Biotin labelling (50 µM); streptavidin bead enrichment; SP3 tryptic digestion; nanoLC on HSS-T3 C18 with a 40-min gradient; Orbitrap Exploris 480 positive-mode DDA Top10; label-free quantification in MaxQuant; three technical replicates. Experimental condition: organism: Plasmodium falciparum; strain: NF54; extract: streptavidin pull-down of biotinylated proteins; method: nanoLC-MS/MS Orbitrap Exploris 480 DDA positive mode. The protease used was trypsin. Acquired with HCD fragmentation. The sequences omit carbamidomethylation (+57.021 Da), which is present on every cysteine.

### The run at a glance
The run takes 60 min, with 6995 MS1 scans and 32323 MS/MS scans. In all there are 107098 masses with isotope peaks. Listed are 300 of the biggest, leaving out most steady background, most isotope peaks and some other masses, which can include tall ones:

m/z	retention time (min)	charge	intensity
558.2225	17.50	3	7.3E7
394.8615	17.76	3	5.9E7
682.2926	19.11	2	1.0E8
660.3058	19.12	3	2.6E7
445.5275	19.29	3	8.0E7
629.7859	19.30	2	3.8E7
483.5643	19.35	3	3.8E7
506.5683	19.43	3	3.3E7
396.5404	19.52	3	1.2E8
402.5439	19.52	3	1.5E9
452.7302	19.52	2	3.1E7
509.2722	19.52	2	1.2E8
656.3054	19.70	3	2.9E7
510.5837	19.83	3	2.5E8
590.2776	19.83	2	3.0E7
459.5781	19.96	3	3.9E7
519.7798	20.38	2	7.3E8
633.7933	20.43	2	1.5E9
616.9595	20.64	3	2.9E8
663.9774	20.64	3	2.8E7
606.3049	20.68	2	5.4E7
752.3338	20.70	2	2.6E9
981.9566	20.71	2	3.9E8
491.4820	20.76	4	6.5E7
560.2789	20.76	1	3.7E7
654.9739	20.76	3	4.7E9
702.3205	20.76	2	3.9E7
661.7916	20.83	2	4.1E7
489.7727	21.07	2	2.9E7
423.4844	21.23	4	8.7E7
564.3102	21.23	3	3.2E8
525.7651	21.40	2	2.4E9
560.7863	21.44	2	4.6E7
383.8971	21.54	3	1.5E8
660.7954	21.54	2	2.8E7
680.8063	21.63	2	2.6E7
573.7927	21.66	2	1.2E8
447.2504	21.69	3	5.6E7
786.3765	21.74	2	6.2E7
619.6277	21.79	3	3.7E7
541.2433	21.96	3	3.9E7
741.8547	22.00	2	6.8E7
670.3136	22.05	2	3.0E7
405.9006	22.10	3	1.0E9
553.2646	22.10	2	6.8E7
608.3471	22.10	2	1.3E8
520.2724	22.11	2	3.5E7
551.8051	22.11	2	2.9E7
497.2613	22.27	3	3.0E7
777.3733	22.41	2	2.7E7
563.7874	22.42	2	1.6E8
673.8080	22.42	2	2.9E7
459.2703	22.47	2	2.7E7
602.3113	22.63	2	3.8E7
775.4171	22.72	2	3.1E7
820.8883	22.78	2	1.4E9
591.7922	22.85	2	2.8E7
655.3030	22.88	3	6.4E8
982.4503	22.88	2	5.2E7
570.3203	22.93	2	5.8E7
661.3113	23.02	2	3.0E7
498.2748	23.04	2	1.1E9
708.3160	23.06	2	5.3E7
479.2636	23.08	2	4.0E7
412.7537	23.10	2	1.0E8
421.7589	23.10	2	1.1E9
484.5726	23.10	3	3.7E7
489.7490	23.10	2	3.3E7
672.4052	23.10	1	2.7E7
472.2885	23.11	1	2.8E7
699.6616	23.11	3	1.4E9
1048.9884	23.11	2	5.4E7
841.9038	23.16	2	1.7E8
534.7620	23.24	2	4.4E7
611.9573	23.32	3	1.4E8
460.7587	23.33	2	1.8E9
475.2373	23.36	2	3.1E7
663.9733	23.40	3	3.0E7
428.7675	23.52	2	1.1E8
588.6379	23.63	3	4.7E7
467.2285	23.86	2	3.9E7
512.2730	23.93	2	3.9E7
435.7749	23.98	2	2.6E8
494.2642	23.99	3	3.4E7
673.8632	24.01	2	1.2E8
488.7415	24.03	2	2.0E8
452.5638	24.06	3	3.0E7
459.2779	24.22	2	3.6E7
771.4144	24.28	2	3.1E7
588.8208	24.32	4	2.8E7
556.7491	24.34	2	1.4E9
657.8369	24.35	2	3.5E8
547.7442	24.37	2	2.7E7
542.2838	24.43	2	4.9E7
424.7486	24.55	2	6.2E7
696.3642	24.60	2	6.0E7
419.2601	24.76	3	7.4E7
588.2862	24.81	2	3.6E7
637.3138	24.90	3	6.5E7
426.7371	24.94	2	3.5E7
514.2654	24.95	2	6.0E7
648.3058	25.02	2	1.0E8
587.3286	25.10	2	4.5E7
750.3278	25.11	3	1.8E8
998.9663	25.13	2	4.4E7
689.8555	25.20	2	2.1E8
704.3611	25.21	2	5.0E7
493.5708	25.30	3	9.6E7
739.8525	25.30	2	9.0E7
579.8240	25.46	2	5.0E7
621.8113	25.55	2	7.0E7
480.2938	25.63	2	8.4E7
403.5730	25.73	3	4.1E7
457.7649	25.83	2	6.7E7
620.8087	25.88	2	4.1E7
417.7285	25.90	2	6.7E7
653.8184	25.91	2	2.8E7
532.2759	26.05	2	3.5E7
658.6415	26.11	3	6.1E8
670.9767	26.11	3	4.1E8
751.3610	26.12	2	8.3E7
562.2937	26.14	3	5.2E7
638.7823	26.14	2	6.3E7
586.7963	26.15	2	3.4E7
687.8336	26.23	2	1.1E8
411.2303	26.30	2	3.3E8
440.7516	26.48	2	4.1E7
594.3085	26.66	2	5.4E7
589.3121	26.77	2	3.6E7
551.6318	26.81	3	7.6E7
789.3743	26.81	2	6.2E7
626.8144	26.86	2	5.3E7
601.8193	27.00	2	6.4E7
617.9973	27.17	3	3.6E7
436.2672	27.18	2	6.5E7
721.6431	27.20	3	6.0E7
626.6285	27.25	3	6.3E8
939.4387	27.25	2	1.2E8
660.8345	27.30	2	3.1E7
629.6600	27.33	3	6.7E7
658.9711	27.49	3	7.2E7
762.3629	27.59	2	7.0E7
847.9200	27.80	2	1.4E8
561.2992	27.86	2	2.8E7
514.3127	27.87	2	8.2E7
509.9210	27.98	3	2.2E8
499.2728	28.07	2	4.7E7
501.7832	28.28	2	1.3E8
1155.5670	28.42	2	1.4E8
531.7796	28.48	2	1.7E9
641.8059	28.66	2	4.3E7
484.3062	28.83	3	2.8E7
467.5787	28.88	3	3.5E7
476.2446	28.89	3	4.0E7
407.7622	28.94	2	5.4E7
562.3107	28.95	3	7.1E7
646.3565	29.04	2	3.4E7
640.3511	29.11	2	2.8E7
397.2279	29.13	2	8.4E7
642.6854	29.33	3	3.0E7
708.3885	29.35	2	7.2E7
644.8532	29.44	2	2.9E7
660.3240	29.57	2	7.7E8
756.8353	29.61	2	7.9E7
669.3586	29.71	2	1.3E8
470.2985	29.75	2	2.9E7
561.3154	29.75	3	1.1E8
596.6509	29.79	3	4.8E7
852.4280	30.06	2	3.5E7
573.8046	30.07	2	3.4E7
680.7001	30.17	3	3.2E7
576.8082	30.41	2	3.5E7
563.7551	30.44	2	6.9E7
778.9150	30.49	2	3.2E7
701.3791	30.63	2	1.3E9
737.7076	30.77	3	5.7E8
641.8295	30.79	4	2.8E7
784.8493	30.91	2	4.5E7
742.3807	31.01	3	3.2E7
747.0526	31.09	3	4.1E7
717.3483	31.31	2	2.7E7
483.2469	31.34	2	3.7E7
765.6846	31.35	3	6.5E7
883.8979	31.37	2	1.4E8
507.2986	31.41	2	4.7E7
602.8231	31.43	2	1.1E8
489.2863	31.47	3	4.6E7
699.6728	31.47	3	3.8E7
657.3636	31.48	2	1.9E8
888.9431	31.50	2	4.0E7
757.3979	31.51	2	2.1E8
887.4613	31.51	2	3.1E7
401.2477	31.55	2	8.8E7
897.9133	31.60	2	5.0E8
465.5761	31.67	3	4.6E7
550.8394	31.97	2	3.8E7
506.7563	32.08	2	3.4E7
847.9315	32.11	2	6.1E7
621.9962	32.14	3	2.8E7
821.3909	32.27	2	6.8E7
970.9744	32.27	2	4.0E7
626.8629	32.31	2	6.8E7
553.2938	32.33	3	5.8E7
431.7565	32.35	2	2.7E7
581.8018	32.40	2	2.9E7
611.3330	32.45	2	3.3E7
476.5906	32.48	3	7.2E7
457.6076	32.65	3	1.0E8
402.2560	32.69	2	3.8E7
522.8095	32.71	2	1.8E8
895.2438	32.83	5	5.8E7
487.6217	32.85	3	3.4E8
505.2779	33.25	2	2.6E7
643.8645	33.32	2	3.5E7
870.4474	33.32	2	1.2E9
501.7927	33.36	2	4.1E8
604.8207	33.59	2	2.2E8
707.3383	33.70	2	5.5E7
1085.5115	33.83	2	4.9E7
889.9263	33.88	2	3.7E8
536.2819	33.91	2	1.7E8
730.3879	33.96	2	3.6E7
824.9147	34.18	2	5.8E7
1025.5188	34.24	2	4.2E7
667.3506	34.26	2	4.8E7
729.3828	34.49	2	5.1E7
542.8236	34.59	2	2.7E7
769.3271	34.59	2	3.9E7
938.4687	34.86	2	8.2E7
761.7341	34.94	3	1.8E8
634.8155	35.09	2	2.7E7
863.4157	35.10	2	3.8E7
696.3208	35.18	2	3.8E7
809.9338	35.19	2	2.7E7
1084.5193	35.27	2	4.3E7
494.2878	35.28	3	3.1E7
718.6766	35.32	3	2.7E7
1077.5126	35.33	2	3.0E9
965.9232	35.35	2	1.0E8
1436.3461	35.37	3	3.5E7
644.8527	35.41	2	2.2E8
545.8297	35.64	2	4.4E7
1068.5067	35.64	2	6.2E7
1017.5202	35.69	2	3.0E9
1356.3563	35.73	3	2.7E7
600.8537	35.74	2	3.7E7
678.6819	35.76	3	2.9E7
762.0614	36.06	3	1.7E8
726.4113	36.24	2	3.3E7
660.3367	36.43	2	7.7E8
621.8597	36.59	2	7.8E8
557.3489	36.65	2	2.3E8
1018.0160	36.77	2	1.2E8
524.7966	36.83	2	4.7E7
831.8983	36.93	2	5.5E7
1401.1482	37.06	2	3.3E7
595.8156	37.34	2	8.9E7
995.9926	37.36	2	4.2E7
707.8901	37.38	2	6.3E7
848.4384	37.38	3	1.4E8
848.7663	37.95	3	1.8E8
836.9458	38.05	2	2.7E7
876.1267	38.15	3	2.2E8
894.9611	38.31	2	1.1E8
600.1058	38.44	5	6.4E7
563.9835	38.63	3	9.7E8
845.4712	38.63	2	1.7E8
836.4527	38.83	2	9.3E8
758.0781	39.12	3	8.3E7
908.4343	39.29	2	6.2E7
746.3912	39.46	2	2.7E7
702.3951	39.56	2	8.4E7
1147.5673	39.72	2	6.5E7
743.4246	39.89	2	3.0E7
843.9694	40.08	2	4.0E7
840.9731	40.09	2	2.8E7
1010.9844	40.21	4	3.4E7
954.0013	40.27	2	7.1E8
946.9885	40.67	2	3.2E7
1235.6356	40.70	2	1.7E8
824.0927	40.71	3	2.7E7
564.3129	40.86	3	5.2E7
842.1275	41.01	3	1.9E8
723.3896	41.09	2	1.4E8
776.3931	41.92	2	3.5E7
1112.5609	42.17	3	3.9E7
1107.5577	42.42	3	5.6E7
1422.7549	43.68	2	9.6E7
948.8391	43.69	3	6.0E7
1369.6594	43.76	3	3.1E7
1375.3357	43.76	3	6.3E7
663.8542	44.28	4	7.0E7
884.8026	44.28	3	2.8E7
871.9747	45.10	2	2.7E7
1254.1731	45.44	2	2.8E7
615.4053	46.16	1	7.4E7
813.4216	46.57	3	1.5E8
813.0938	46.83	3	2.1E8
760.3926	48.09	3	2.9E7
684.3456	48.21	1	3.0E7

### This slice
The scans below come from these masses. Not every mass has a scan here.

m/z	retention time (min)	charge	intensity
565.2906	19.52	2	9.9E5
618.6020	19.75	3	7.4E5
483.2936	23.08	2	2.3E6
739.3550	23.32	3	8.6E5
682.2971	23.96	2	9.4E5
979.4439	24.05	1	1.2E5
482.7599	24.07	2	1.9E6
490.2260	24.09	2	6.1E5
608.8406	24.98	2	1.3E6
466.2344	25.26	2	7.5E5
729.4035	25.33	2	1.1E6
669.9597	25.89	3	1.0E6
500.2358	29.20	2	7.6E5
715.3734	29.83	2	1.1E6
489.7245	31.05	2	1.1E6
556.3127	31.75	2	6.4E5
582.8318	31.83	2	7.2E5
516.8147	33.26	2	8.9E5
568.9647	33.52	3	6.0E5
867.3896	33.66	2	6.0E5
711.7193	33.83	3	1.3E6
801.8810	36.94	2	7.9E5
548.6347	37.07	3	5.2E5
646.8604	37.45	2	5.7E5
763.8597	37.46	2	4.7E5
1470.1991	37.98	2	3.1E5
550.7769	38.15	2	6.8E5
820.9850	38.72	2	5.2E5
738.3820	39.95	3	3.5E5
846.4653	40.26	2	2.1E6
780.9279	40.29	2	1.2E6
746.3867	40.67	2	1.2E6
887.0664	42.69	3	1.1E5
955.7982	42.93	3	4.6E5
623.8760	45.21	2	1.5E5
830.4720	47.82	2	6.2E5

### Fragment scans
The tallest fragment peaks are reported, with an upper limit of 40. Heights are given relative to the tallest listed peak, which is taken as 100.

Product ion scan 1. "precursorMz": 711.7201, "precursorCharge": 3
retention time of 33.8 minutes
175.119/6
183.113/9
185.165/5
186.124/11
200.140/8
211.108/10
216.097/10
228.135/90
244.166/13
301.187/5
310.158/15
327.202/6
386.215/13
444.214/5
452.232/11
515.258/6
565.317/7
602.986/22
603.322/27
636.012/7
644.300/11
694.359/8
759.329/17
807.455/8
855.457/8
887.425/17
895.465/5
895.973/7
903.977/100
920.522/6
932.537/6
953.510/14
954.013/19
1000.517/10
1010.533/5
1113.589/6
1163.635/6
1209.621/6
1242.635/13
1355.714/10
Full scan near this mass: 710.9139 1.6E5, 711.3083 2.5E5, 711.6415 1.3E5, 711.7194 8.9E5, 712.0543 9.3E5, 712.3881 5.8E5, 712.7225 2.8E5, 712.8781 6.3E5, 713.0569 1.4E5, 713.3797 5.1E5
What it could be:
#1 INVPK[Biotin]IEIIKDEEPNR (90%)
Labelled peaks: y1 at 175.119, y3 at 386.215, y4 at 515.258, y5 at 644.300, y6 at 759.329, y7 at 887.425, y7++ at 444.214, y8 at 1000.517, y9 at 1113.589, y10 at 1242.635, y11 at 1355.714, y12++ at 855.457, y13++ at 903.977, y13+++ at 602.986, y14++ at 953.510, y14+++ at 636.012, y15++ at 1010.533, b2 at 228.135, b3 at 327.202, y13-NH3++ at 895.465, b2-NH3 at 211.108, a2 at 200.140, internal-PK[Biotin] at 452.232, internal-PK[Biotin]I at 565.317, internal-PK[Biotin]IE at 694.359, y13+++ isotope at 603.322, y13-NH3++ isotope at 895.973, y14++ isotope at 954.013

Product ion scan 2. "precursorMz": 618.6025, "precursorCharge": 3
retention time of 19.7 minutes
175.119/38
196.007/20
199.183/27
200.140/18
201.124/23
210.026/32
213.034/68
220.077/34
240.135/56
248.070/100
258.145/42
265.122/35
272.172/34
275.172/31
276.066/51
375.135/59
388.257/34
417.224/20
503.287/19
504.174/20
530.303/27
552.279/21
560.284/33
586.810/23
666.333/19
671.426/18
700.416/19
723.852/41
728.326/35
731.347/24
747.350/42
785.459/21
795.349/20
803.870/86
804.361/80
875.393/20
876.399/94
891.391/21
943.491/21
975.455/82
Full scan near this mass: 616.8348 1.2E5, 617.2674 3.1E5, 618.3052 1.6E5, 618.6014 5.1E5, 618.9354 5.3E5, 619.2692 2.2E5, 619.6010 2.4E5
What it could be:
#1 SCCDVEKVEEDDLQK (99%)
Labelled peaks: y2 at 275.172, y3 at 388.257, y4 at 503.287, y6 at 747.350, y7 at 876.399, y8 at 975.455, y9++ at 552.279, y11++ at 666.333, y12++ at 723.852, y13++ at 803.870, b2 at 248.070, y2-NH3 at 258.145, y13-NH3++ at 795.349, a2 at 220.077, internal-CD at 276.066, internal-CDV at 375.135, internal-CDVE at 504.174

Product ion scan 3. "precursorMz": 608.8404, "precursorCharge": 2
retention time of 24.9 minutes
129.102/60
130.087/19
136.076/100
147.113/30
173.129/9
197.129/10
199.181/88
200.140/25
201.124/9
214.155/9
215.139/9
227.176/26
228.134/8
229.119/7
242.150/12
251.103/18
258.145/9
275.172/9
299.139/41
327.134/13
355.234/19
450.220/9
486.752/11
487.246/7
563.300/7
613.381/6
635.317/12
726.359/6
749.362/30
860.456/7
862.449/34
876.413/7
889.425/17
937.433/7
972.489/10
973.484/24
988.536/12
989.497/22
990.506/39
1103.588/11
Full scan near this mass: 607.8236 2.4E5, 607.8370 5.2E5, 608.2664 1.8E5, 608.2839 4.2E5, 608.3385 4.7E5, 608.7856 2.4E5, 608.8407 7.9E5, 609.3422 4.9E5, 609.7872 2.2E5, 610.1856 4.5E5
What it could be:
#1 IIQINSCLQK (99%)
Labelled peaks: y1 at 147.113, y2 at 275.172, y5 at 635.317, y6 at 749.362, y7 at 862.449, y8 at 990.506, y9 at 1103.588, b2 at 227.176, b3 at 355.234, y1-H2O at 129.102, y1-NH3 at 130.087, y2-NH3 at 258.145, y8-H2O at 972.489, y8-NH3 at 973.484, y8-H2O++ at 486.752, y8-NH3++ at 487.246, a2 at 199.181, internal-IN-CO at 200.140, internal-IQ-CO at 214.155, internal-IN at 228.134, internal-IQ at 242.150

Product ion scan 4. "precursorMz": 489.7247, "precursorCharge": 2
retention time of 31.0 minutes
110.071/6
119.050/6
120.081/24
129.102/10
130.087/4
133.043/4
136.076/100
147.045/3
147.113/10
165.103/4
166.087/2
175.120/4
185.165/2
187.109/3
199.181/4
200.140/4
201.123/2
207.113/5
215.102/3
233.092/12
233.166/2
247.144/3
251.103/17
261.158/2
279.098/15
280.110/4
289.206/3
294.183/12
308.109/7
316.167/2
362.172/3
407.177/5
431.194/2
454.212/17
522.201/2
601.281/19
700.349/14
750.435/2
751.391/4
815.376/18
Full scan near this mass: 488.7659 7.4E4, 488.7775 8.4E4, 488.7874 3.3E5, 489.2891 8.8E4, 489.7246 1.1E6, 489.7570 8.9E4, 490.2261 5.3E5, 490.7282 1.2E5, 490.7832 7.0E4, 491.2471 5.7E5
What it could be:
#1 YDVFCFK (99%)
Labelled peaks: y1 at 147.113, y2 at 294.183, y3 at 454.212, y4 at 601.281, y5 at 700.349, y6 at 815.376, b2 at 279.098, y1-H2O at 129.102, y1-NH3 at 130.087, a2 at 251.103, internal-DV-CO at 187.109, internal-DV at 215.102, internal-VF at 247.144, internal-FC-CO at 280.110, internal-FC at 308.109, internal-DVF at 362.172, internal-VFC at 407.177, internal-DVFC at 522.201, imm. F at 120.081, imm. C(cam) at 133.043, imm. Y at 136.076

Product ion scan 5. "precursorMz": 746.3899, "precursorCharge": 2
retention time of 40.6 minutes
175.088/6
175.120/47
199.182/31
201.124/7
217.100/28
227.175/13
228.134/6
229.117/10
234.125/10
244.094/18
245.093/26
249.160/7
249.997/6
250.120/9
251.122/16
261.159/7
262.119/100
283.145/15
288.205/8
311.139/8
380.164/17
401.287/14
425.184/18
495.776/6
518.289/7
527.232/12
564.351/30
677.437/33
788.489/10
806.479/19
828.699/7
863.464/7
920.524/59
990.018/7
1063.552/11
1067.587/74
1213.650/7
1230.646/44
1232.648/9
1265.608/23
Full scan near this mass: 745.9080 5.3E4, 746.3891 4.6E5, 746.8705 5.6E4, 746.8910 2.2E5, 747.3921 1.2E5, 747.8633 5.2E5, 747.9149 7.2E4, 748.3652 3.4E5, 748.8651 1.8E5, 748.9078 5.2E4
What it could be:
#1 FNYFNELYLIR (99%)
Labelled peaks: y1 at 175.120, y2 at 288.205, y3 at 401.287, y4 at 564.351, y5 at 677.437, y6 at 806.479, y7 at 920.524, y8 at 1067.587, y9 at 1230.646, b2 at 262.119, b3 at 425.184, b2-NH3 at 245.093, a2 at 234.125, internal-LI-CO at 199.182, internal-LI at 227.175, internal-NE at 244.094, internal-YF-CO at 283.145, internal-YF at 311.139

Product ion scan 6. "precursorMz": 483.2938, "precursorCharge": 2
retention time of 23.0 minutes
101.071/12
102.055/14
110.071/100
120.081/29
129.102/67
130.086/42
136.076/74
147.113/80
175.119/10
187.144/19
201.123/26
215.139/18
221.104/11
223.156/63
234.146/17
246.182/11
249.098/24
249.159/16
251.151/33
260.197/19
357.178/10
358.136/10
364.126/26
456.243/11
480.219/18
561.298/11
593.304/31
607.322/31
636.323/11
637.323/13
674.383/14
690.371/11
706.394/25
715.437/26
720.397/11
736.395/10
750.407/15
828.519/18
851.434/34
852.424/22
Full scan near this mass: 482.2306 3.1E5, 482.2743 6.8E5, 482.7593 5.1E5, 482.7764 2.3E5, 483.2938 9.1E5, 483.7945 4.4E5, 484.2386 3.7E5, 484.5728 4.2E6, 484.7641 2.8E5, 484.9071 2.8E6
What it could be:
#1 HIINELVK (95%)
#2 HINDIIIK (5%)
Labelled peaks, taking the likeliest candidate: y1 at 147.113, y2 at 246.182, y6 at 715.437, y7 at 828.519, b2 at 251.151, b5 at 607.322, y1-H2O at 129.102, y1-NH3 at 130.086, a2 at 223.156, internal-INE at 357.178, internal-NELV at 456.243, imm. E at 102.055, imm. H at 110.071

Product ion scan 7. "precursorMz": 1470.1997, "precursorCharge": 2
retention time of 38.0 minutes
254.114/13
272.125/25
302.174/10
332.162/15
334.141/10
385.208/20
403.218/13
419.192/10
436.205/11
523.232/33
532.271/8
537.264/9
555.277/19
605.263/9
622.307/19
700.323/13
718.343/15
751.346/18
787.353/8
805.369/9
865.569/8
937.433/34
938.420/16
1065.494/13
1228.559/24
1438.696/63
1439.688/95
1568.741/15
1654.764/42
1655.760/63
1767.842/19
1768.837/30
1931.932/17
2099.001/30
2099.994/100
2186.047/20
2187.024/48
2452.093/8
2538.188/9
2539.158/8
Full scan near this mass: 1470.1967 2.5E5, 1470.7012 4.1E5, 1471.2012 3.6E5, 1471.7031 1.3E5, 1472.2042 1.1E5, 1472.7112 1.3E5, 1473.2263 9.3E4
What it could be:
#1 STTISTYSPAYISEPIYQWEVSSSDK (99%)
Labelled peaks: y4 at 436.205, y5 at 523.232, y6 at 622.307, y7 at 751.346, y8 at 937.433, y9 at 1065.494, y10 at 1228.559, y12 at 1438.696, y14 at 1654.764, y15 at 1767.842, y18 at 2099.001, y19 at 2186.047, b4 at 403.218, b3-H2O at 272.125, b4-H2O at 385.208, internal-TIS at 302.174, internal-PAY at 332.162, internal-YSPA at 419.192, y12 isotope at 1439.688, y14 isotope at 1655.760, y15 isotope at 1768.837

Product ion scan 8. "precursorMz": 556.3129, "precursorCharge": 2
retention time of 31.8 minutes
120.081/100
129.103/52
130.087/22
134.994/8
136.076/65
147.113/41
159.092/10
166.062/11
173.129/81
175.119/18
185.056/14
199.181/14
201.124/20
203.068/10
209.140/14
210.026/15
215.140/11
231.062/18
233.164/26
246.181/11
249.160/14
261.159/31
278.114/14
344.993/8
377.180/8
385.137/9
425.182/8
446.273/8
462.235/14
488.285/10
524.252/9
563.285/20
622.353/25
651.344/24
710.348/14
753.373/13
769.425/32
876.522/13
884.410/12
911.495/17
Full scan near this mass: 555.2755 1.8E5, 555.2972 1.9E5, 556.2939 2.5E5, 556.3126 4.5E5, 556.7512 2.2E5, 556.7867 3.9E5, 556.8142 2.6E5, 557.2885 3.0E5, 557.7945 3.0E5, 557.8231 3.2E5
What it could be:
#1 SIFIYNLNK (99%)
Labelled peaks: y1 at 147.113, y2 at 261.159, y4 at 488.285, y5 at 651.344, y7 at 911.495, b2 at 201.124, y1-H2O at 129.103, y1-NH3 at 130.087, a2 at 173.129, internal-YN at 278.114, imm. F at 120.081, imm. Y at 136.076

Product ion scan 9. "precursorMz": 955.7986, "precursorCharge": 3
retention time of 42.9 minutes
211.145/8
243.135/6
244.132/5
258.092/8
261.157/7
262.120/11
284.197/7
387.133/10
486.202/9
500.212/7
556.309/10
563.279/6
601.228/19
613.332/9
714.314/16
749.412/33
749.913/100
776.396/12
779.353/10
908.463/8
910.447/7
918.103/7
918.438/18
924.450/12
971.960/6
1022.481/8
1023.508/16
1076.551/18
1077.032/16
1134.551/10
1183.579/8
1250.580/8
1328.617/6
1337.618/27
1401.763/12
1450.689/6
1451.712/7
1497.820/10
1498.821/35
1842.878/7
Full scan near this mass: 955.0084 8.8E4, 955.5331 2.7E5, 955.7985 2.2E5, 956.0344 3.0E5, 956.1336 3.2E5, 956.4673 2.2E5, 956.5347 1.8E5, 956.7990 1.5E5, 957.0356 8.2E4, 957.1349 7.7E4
What it could be:
#1 LPCEVDPLVFNMISDIDKSENSTNK (99%)
Labelled peaks: y2 at 261.157, y5 at 563.279, y7 at 779.353, y9 at 1022.481, y11 at 1250.580, y12 at 1337.618, y13 at 1450.689, y16 at 1842.878, y19++ at 1076.551, y21++ at 1183.579, y24+++ at 918.103, b2 at 211.145, b4 at 500.212, b6 at 714.314, b8 at 924.450, b9 at 1023.508, y2-NH3 at 244.132, internal-PCE at 387.133, internal-PCEV at 486.202, internal-PCEVD at 601.228, y24+++ isotope at 918.438
Likely also present: IGIEPPMGILIYGPPGTGK, 2+, precursor 955.53. Ions: b3 at 284.197, y6 at 556.309, y7 at 613.332, y8 at 776.396, y15 at 1497.820

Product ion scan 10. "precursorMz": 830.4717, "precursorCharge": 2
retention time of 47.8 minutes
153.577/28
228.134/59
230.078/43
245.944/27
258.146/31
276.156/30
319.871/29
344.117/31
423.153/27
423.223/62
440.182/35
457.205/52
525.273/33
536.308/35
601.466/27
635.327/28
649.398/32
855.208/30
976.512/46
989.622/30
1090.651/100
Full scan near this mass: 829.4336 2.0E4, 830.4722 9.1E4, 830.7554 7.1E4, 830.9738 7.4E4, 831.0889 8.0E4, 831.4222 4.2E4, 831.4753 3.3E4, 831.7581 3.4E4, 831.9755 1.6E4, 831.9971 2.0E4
What it could be:
#1 LNNDITNILLLFEK (99%)
Labelled peaks: y2 at 276.156, y3 at 423.223, y4 at 536.308, y5 at 649.398, y8 at 989.622, y9 at 1090.651, b2 at 228.134, b4 at 457.205, y2-H2O at 258.146, b4-NH3 at 440.182, internal-ND at 230.078

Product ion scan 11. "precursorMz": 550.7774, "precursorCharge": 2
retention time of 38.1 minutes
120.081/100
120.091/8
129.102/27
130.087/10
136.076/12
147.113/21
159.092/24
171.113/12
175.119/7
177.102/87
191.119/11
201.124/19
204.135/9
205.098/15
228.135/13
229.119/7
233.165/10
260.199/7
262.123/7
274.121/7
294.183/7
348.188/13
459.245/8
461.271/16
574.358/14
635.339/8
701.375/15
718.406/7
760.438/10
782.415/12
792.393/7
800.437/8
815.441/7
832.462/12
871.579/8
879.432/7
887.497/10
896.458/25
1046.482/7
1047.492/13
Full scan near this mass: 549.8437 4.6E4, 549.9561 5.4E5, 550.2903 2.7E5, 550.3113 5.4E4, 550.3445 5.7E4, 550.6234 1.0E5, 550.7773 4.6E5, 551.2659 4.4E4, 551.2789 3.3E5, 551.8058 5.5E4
What it could be:
#1 GFNFM[Oxidation]DLLK (99%)
Labelled peaks: y1 at 147.113, y2 at 260.199, y5 at 635.339, y6 at 782.415, y7 at 896.458, b2 at 205.098, y1-H2O at 129.102, y1-NH3 at 130.087, y7-CH4SO at 832.462, y7-NH3 at 879.432, a2 at 177.102, internal-DL-CO at 201.124, internal-DL at 229.119, imm. F at 120.081

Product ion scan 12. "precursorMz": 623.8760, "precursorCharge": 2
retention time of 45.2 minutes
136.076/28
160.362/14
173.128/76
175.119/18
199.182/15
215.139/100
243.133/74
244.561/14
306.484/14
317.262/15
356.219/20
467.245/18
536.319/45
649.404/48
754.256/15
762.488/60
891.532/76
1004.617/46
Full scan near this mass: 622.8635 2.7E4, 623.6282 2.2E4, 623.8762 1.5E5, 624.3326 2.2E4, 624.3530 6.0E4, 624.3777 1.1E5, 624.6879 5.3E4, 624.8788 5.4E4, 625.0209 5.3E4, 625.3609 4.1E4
What it could be:
#1 EIIELITFLR (99%)
Labelled peaks: y1 at 175.119, y4 at 536.319, y5 at 649.404, y6 at 762.488, y7 at 891.532, y8 at 1004.617, b2 at 243.133, b3 at 356.219, a2 at 215.139

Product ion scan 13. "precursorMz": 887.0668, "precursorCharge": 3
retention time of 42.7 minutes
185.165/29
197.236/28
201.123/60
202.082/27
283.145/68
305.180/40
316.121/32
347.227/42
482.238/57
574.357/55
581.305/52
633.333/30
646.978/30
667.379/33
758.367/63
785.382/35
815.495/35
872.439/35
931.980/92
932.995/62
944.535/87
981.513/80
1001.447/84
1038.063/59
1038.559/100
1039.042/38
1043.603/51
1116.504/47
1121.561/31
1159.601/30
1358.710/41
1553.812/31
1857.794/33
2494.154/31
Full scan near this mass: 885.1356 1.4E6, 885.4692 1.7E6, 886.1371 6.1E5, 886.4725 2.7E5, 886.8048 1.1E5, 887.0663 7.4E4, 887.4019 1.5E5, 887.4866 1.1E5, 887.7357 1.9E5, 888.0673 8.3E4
What it could be:
#1 LSNNPYLCFECFINEMNAHTGK (60%)
#2 something unlisted (40%)
Labelled peaks: y3 at 305.180, y7 at 758.367, y9 at 1001.447, y15 at 1857.794, b2 at 201.123, b7-NH3 at 785.382

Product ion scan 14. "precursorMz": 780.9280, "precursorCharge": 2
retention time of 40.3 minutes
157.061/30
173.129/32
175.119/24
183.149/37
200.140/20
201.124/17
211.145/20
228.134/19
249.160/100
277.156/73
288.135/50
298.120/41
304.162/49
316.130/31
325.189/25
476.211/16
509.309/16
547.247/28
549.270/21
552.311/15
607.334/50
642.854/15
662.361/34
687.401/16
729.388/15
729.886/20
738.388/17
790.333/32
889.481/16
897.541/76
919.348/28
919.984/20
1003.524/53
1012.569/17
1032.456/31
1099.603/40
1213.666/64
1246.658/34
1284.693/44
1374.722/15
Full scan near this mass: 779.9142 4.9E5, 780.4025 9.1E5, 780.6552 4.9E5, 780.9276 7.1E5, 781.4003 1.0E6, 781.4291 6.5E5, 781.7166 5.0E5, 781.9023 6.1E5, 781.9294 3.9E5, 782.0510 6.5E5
What it could be:
#1 YIAPINNILECIK (99%)
Labelled peaks: y4 at 549.270, y5 at 662.361, y7 at 889.481, y8 at 1003.524, y10 at 1213.666, y10++ at 607.334, y11 at 1284.693, y11++ at 642.854, b2 at 277.156, b9 at 1012.569, a2 at 249.160, internal-PI-CO at 183.149, internal-IN-CO at 200.140, internal-PI at 211.145, internal-IN at 228.134, internal-PIN at 325.189, internal-PINNI at 552.311
Likely also present: SILQMSLDHHIVTPLTSLVIENEAGDER, 4+, precursor 780.15. Ions: y1 at 175.119, b2 at 201.124, y2 at 304.162, y4 at 476.211, y5 at 547.247, y7 at 790.333, y9 at 1032.456, b12 at 1374.722

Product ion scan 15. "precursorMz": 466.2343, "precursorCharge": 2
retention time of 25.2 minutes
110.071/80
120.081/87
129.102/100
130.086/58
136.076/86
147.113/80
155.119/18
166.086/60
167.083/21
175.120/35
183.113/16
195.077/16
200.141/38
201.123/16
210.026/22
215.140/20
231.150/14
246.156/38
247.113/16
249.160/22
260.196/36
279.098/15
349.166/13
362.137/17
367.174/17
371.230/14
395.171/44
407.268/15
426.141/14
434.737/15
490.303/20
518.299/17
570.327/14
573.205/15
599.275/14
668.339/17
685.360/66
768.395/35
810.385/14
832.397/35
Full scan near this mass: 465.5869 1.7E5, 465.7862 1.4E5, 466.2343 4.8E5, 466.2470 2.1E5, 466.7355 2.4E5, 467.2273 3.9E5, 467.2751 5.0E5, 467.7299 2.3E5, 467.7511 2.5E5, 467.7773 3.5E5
What it could be:
#1 VM[Oxidation]DYFIK (99%)
Labelled peaks: y1 at 147.113, y2 at 260.196, y3 at 407.268, y4 at 570.327, y5 at 685.360, y6 at 832.397, b2 at 247.113, b3 at 362.137, y1-H2O at 129.102, y1-NH3 at 130.086, y5-NH3 at 668.339, y6-CH4SO at 768.395, b2-CH4SO at 183.113, internal-DY at 279.098, internal-M[Oxidation]DYF at 573.205, imm. F at 120.081, imm. Y at 136.076

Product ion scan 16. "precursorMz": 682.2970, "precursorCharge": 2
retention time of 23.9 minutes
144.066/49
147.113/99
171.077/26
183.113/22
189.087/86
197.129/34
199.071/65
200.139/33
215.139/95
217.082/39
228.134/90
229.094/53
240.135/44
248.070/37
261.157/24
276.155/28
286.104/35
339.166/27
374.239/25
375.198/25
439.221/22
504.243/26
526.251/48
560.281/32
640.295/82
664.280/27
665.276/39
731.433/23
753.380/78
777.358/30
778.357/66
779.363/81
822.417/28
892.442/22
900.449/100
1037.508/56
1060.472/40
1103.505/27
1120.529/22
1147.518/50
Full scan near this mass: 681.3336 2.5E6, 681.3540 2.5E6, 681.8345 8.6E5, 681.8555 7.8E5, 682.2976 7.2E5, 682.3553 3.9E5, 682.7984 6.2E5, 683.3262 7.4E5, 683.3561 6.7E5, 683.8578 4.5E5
What it could be:
#1 DTSCFINSYEK (99%)
Labelled peaks: y1 at 147.113, y2 at 276.155, y3 at 439.221, y4 at 526.251, y5 at 640.295, y6 at 753.380, y7 at 900.449, y8 at 1060.472, y9 at 1147.518, b2 at 217.082, b2-H2O at 199.071, b3-H2O at 286.104, a2 at 189.087, internal-IN-CO at 200.139, internal-IN at 228.134, internal-SC at 248.070

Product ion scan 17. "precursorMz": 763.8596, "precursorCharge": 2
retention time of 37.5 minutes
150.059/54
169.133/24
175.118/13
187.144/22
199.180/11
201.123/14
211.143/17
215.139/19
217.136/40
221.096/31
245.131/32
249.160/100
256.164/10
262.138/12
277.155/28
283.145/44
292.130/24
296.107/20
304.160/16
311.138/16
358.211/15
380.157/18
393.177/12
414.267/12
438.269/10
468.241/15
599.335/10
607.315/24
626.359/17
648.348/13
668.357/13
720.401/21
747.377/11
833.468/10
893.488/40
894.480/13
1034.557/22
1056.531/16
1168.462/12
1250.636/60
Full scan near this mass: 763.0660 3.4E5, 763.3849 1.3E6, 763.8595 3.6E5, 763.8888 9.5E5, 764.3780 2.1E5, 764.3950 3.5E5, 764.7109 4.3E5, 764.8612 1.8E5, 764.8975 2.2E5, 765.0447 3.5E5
What it could be:
#1 YFCYPEMLLYK (90%)
Labelled peaks: y7 at 893.488, y8 at 1056.531, b2 at 311.138, a2 at 283.145

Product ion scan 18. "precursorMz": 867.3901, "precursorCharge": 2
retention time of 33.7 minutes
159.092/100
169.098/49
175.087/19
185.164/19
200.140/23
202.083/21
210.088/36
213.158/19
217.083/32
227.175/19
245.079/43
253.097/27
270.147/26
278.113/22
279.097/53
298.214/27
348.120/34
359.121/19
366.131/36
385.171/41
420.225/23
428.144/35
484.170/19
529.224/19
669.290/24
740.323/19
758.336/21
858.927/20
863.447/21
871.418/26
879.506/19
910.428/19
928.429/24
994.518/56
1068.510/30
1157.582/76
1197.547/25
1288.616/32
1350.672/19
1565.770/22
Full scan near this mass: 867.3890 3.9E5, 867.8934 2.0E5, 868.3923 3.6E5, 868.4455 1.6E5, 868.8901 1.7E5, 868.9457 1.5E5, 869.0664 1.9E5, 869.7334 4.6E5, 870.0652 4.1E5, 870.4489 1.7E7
What it could be:
#1 DENSMYDSNAFSIIK (90%)
Labelled peaks: y8 at 879.506, y9 at 994.518, y10 at 1157.582, y11 at 1288.616, b2 at 245.079, b3 at 359.121, b4-H2O at 428.144, a2 at 217.083, internal-YDS-H2O at 348.120, internal-YDS at 366.131

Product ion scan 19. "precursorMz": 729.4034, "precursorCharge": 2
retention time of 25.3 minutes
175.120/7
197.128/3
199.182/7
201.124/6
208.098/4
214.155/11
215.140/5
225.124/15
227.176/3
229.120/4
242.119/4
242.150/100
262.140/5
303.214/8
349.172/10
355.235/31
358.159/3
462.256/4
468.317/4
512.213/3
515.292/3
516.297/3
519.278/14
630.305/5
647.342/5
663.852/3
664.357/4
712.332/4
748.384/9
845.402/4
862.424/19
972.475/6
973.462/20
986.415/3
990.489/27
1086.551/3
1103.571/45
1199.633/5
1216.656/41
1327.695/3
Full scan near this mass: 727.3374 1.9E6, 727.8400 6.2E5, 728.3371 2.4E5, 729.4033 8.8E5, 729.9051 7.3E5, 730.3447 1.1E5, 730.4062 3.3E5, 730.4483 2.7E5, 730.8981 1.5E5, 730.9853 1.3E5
What it could be:
#1 IQIIQNTQGLSDK (99%)
Labelled peaks: y2 at 262.140, y3 at 349.172, y4 at 462.256, y5 at 519.278, y6 at 647.342, y7 at 748.384, y8 at 862.424, y9 at 990.489, y10 at 1103.571, y11 at 1216.656, b2 at 242.150, b3 at 355.235, b4 at 468.317, y6-NH3 at 630.305, y8-NH3 at 845.402, y9-H2O at 972.475, y9-NH3 at 973.462, y10-NH3 at 1086.551, y11-NH3 at 1199.633, y12-NH3 at 1327.695, y12-H2O++ at 663.852, b2-NH3 at 225.124, a2 at 214.155, internal-II-CO at 199.182, internal-LS at 201.124, internal-II at 227.176, y12-H2O++ isotope at 664.357

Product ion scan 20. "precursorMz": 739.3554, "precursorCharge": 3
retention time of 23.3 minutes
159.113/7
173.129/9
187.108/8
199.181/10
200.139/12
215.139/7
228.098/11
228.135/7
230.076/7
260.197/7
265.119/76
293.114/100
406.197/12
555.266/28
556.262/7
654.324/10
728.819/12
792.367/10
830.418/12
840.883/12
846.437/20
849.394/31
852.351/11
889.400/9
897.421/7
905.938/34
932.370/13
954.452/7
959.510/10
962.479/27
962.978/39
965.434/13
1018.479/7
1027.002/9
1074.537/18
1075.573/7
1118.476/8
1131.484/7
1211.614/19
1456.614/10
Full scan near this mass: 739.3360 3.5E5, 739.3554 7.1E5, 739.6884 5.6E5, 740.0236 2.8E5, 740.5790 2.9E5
What it could be:
#1 YEIINDEQHDISNEQQIK (99%)
Labelled peaks: y2 at 260.197, y7 at 846.437, y8 at 959.510, y9 at 1074.537, y10 at 1211.614, y13++ at 792.367, y14++ at 849.394, y15++ at 905.938, y16++ at 962.479, y17++ at 1027.002, b2 at 293.114, b3 at 406.197, y14-NH3++ at 840.883, y15-NH3++ at 897.421, y17-NH3++ at 1018.479, a2 at 265.119, internal-IN-CO at 200.139, internal-IN at 228.135, internal-ND at 230.076, y16++ isotope at 962.978

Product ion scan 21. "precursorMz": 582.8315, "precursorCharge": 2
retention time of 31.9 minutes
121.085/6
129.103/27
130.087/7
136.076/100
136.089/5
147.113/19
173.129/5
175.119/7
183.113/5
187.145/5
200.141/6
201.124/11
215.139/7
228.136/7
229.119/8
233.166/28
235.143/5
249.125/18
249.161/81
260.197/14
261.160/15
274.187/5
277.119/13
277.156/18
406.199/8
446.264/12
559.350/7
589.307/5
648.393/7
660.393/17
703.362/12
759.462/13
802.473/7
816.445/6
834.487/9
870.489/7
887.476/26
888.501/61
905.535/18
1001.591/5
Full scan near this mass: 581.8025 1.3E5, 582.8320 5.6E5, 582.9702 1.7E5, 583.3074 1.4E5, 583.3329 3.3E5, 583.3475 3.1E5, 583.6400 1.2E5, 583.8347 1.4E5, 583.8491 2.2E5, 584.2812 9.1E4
What it could be:
#1 YIEVTLGEIK (99%)
Labelled peaks: y1 at 147.113, y2 at 260.197, y4 at 446.264, y5 at 559.350, y6 at 660.393, y7 at 759.462, y8 at 888.501, y9 at 1001.591, b2 at 277.156, b3 at 406.199, y1-H2O at 129.103, y1-NH3 at 130.087, y8-H2O at 870.489, a2 at 249.161, internal-VT-CO at 173.129, internal-VT-H2O at 183.113, internal-TL-CO at 187.145, internal-VT at 201.124, internal-TL at 215.139, internal-EV at 229.119, imm. Y at 136.076

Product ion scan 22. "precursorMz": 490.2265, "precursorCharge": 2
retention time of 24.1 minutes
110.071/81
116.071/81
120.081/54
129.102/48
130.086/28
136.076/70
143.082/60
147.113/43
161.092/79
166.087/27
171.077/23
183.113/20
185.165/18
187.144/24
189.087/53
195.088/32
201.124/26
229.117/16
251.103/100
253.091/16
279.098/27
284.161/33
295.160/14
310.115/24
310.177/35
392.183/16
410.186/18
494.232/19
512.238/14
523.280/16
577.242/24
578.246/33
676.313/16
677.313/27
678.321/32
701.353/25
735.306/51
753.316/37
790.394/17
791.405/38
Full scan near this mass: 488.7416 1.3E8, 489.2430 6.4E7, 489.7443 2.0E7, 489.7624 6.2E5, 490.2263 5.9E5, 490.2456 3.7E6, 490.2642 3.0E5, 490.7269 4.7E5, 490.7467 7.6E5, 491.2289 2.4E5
What it could be:
#1 DYDYLYK (90%)
Labelled peaks: y1 at 147.113, y2 at 310.177, y5 at 701.353, b2 at 279.098, y1-H2O at 129.102, y1-NH3 at 130.086, a2 at 251.103, internal-DYL at 392.183, imm. Y at 136.076

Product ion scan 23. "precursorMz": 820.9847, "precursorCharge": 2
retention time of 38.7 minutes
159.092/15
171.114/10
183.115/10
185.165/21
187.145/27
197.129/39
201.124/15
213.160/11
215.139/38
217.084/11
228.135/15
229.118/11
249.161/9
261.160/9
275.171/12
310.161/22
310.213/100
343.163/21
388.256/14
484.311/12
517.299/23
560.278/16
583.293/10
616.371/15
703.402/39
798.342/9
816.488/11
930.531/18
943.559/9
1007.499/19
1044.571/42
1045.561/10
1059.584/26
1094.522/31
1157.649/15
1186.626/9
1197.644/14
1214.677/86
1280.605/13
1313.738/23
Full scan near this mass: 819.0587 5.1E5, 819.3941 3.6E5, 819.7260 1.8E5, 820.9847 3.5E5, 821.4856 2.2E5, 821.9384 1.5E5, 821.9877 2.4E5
What it could be:
#1 LTLVGLNNLSVELQK (99%)
Labelled peaks: y2 at 275.171, y3 at 388.256, y4 at 517.299, y5 at 616.371, y6 at 703.402, y7 at 816.488, y8 at 930.531, y9 at 1044.571, y10 at 1157.649, y11 at 1214.677, y12 at 1313.738, b2 at 215.139, b5 at 484.311, y11-NH3 at 1197.644, b2-H2O at 197.129, b3-H2O at 310.213, a2 at 187.145, internal-GL at 171.114, internal-LS-H2O at 183.115, internal-LV-CO at 185.165, internal-LS at 201.124, internal-LV at 213.160, internal-LN at 228.135, internal-VE at 229.118

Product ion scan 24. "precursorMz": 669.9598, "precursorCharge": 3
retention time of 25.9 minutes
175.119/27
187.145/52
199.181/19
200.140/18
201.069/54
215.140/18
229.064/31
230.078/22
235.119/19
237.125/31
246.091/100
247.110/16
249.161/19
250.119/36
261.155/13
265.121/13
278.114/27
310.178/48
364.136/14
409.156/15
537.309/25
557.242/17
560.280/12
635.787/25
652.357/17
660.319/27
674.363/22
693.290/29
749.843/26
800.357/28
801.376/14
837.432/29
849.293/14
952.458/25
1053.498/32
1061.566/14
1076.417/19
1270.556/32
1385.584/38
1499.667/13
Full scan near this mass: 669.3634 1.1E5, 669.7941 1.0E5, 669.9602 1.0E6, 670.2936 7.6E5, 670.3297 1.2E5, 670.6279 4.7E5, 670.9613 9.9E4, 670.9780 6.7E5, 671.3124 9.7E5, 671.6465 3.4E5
What it could be:
#1 MNYTLDGCTDYHNIYK (99%)
Labelled peaks: y2 at 310.178, y4 at 537.309, y5 at 674.363, y6 at 837.432, y7 at 952.458, y8 at 1053.498, y10 at 1270.556, y10++ at 635.787, y11 at 1385.584, y11++ at 693.290, y12++ at 749.843, y13++ at 800.357, b2 at 246.091, b3 at 409.156, b2-NH3 at 229.064, internal-TL-CO at 187.145, internal-TL at 215.140, internal-YT-CO at 237.125, internal-YT-H2O at 247.110, internal-NY-CO at 250.119, internal-YT at 265.121, internal-NY at 278.114

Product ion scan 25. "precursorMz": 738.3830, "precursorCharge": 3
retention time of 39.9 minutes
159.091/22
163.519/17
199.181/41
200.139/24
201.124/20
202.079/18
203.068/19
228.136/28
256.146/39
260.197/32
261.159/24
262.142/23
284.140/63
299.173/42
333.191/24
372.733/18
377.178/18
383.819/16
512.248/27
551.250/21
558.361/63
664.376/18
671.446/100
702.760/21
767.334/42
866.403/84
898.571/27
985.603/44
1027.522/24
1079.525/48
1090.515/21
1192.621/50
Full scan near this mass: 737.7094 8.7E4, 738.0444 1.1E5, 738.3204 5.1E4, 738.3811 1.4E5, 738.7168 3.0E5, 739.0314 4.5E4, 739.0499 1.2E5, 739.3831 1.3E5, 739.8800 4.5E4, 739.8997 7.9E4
What it could be:
#1 DSLENHAVTTCSNLLANLLK (90%)
Labelled peaks: y2 at 260.197, y5 at 558.361, y6 at 671.446, y8 at 898.571, y9 at 985.603, b2 at 203.068, b7 at 767.334, b8 at 866.403, internal-LAN at 299.173

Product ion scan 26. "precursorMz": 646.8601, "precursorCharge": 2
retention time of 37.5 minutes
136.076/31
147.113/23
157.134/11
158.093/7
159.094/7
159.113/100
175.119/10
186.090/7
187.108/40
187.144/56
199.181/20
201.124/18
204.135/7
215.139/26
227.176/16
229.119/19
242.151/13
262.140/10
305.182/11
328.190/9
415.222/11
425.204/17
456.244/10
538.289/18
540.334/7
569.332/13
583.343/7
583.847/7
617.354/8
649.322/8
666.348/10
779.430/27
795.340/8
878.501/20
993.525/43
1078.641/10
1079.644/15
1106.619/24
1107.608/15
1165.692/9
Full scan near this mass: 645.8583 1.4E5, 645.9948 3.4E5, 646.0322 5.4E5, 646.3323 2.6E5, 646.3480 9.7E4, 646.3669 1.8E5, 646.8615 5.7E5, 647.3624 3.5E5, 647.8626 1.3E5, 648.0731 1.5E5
What it could be:
#1 SVIDVLQLYDK (99%)
Labelled peaks: y1 at 147.113, y2 at 262.140, y3 at 425.204, y4 at 538.289, y5 at 666.348, y6 at 779.430, y7 at 878.501, y8 at 993.525, y9 at 1106.619, b2 at 187.108, b4 at 415.222, y5-NH3 at 649.322, a2 at 159.113, internal-ID-CO at 201.124, internal-ID at 229.119, internal-LQ at 242.151, internal-VID at 328.190, internal-DVLQ at 456.244, imm. Y at 136.076

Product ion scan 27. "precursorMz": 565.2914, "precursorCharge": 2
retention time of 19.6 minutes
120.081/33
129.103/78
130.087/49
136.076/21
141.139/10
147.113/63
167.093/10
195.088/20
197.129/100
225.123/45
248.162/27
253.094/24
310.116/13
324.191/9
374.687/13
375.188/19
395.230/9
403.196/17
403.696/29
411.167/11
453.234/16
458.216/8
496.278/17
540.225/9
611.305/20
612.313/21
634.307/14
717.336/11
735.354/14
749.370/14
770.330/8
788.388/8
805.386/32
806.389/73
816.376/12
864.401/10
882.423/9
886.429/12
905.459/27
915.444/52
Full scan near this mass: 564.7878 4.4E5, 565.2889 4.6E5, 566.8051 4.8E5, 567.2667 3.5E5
What it could be:
#1 SQFRDTFTK (90%)
Labelled peaks: y1 at 147.113, y2 at 248.162, y3 at 395.230, y4 at 496.278, y5 at 611.305, b6 at 735.354, b7 at 882.423, y1-H2O at 129.103, y1-NH3 at 130.087, b6-H2O at 717.336, b7-H2O at 864.401, imm. F at 120.081

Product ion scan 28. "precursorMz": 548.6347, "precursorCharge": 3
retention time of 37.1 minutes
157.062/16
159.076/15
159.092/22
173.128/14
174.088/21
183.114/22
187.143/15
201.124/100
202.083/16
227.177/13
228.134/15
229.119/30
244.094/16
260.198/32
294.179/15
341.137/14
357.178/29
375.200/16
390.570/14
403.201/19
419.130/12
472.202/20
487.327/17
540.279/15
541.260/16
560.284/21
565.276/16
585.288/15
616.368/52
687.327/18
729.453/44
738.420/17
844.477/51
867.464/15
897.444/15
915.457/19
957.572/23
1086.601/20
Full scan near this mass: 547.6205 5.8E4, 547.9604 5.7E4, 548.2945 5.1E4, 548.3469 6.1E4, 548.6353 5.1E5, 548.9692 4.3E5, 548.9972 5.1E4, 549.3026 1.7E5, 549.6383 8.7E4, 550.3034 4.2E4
What it could be:
#1 NSDKIELDIENLIK (99%)
Labelled peaks: y2 at 260.198, y3++ at 187.143, y4 at 487.327, y5 at 616.368, y6 at 729.453, y7 at 844.477, y8 at 957.572, y9 at 1086.601, b2 at 202.083, b6 at 687.327, b8 at 915.457, b5-H2O at 540.279, b5-NH3 at 541.260, b8-H2O at 897.444, a2 at 174.088, internal-LD-CO at 201.124, internal-LI at 227.177, internal-NL at 228.134, internal-LD at 229.119, internal-EN at 244.094, internal-IEN at 357.178, internal-DIEN at 472.202

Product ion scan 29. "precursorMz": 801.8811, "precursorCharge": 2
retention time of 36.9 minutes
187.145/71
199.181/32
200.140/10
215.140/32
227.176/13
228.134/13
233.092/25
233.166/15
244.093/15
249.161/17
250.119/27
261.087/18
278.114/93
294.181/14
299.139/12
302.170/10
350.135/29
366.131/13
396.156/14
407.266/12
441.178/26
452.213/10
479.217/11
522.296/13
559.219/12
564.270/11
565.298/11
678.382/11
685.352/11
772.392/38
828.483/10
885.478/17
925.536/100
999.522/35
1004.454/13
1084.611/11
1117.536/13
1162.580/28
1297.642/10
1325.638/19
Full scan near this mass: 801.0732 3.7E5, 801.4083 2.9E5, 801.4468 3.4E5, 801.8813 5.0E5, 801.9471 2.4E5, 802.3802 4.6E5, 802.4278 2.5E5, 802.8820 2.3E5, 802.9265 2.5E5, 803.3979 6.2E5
What it could be:
#1 YNYYNISYDLFK (99%)
Labelled peaks: y2 at 294.181, y3 at 407.266, y4 at 522.296, y5 at 685.352, y6 at 772.392, y7 at 885.478, y8 at 999.522, y9 at 1162.580, y10 at 1325.638, b2 at 278.114, b3 at 441.178, b2-NH3 at 261.087, a2 at 250.119, internal-SYD at 366.131, internal-ISYD at 479.217
Likely also present: TISFDIPPQEILTK, 2+, precursor 801.45. Ions: b2 at 215.140, b3 at 302.170, b5 at 564.270, y7 at 828.483, y8 at 925.536

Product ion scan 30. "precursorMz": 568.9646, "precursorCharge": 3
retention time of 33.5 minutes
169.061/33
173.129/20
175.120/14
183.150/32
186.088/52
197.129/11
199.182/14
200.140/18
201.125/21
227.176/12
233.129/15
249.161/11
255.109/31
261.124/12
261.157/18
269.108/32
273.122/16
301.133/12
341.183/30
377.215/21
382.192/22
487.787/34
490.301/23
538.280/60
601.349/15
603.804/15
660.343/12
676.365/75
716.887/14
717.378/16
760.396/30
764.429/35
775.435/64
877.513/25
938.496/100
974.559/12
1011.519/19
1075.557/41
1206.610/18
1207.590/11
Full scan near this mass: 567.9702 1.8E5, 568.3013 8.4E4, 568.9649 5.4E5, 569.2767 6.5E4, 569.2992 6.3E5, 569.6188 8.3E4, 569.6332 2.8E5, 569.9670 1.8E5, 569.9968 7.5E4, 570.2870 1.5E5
What it could be:
#1 ANSLIMHYVGEITTR (99%)
Labelled peaks: y1 at 175.120, y3 at 377.215, y4 at 490.301, y6 at 676.365, y7 at 775.435, y8 at 938.496, y9 at 1075.557, y9++ at 538.280, y10 at 1206.610, y10++ at 603.804, y11++ at 660.343, y12++ at 716.887, y13++ at 760.396, b2 at 186.088, b3 at 273.122, b2-NH3 at 169.061, b3-H2O at 255.109, b9-H2O at 1011.519, internal-SL-CO at 173.129, internal-LI-CO at 199.182, internal-SL at 201.125, internal-LI at 227.176, internal-MH at 269.108, internal-HY at 301.133, internal-IMH at 382.192

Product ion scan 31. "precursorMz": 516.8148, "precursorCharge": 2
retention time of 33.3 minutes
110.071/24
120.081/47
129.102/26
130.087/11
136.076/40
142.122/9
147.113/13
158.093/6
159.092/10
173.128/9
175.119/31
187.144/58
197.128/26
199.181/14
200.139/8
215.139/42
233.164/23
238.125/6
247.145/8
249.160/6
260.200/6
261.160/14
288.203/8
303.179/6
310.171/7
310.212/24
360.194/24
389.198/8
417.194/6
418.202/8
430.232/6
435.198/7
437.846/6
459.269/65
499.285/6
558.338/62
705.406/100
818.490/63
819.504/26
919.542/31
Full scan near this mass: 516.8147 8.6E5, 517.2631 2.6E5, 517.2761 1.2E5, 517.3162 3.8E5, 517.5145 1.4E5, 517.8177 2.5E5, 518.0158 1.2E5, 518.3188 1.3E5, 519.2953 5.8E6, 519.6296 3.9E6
What it could be:
#1 ITIFVVGAGR (99%)
Labelled peaks: y1 at 175.119, y3 at 303.179, y4 at 360.194, y5 at 459.269, y6 at 558.338, y7 at 705.406, y8 at 818.490, y9 at 919.542, b2 at 215.139, y1-NH3 at 158.093, b2-H2O at 197.128, b3-H2O at 310.212, a2 at 187.144, internal-IF-CO at 233.164, internal-FV at 247.145, internal-IF at 261.160, imm. F at 120.081

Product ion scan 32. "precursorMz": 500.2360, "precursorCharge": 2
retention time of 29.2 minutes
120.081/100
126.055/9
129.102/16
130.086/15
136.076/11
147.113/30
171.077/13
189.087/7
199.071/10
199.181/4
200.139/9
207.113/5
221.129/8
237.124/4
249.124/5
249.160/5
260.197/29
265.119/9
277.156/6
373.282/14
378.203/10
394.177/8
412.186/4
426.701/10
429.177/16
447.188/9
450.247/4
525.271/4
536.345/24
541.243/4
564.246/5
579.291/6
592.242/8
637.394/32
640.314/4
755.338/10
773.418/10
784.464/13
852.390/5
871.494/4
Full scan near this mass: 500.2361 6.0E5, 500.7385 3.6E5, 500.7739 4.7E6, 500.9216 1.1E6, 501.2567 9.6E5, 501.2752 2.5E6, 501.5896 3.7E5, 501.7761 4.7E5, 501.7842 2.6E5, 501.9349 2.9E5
What it could be:
#1 FPDVFCSK (99%)
Labelled peaks: y1 at 147.113, y3 at 394.177, y4 at 541.243, y5 at 640.314, y6 at 755.338, y7 at 852.390, y7++ at 426.701, y1-H2O at 129.102, y1-NH3 at 130.086, imm. F at 120.081

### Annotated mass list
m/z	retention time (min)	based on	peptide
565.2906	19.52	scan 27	SQFRDTFTK
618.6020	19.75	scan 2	SCCDVEKVEEDDLQK
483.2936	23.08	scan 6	HIINELVK
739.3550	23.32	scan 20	YEIINDEQHDISNEQQIK
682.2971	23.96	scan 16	DTSCFINSYEK
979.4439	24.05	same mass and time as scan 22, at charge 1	DYDYLYK
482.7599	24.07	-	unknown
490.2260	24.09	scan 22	DYDYLYK
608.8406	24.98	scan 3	IIQINSCLQK
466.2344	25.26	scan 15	VM[Oxidation]DYFIK
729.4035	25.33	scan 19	IQIIQNTQGLSDK
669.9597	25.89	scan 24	MNYTLDGCTDYHNIYK
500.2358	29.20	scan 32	FPDVFCSK
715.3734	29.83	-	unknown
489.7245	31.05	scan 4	YDVFCFK
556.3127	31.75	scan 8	SIFIYNLNK
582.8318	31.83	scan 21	YIEVTLGEIK
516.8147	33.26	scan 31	ITIFVVGAGR
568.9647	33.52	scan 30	ANSLIMHYVGEITTR
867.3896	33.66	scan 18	DENSMYDSNAFSIIK
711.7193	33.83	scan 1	INVPK[Biotin]IEIIKDEEPNR
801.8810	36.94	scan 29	YNYYNISYDLFK
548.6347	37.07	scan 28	NSDKIELDIENLIK
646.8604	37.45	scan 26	SVIDVLQLYDK
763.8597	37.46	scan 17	YFCYPEMLLYK
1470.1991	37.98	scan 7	STTISTYSPAYISEPIYQWEVSSSDK
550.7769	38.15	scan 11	GFNFM[Oxidation]DLLK
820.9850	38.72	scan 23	LTLVGLNNLSVELQK
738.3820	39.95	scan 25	DSLENHAVTTCSNLLANLLK
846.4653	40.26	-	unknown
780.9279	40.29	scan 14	YIAPINNILECIK
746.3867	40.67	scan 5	FNYFNELYLIR
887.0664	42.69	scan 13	LSNNPYLCFECFINEMNAHTGK (uncertain)
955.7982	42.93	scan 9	LPCEVDPLVFNMISDIDKSENSTNK
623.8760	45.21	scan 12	EIIELITFLR
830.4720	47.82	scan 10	LNNDITNILLLFEK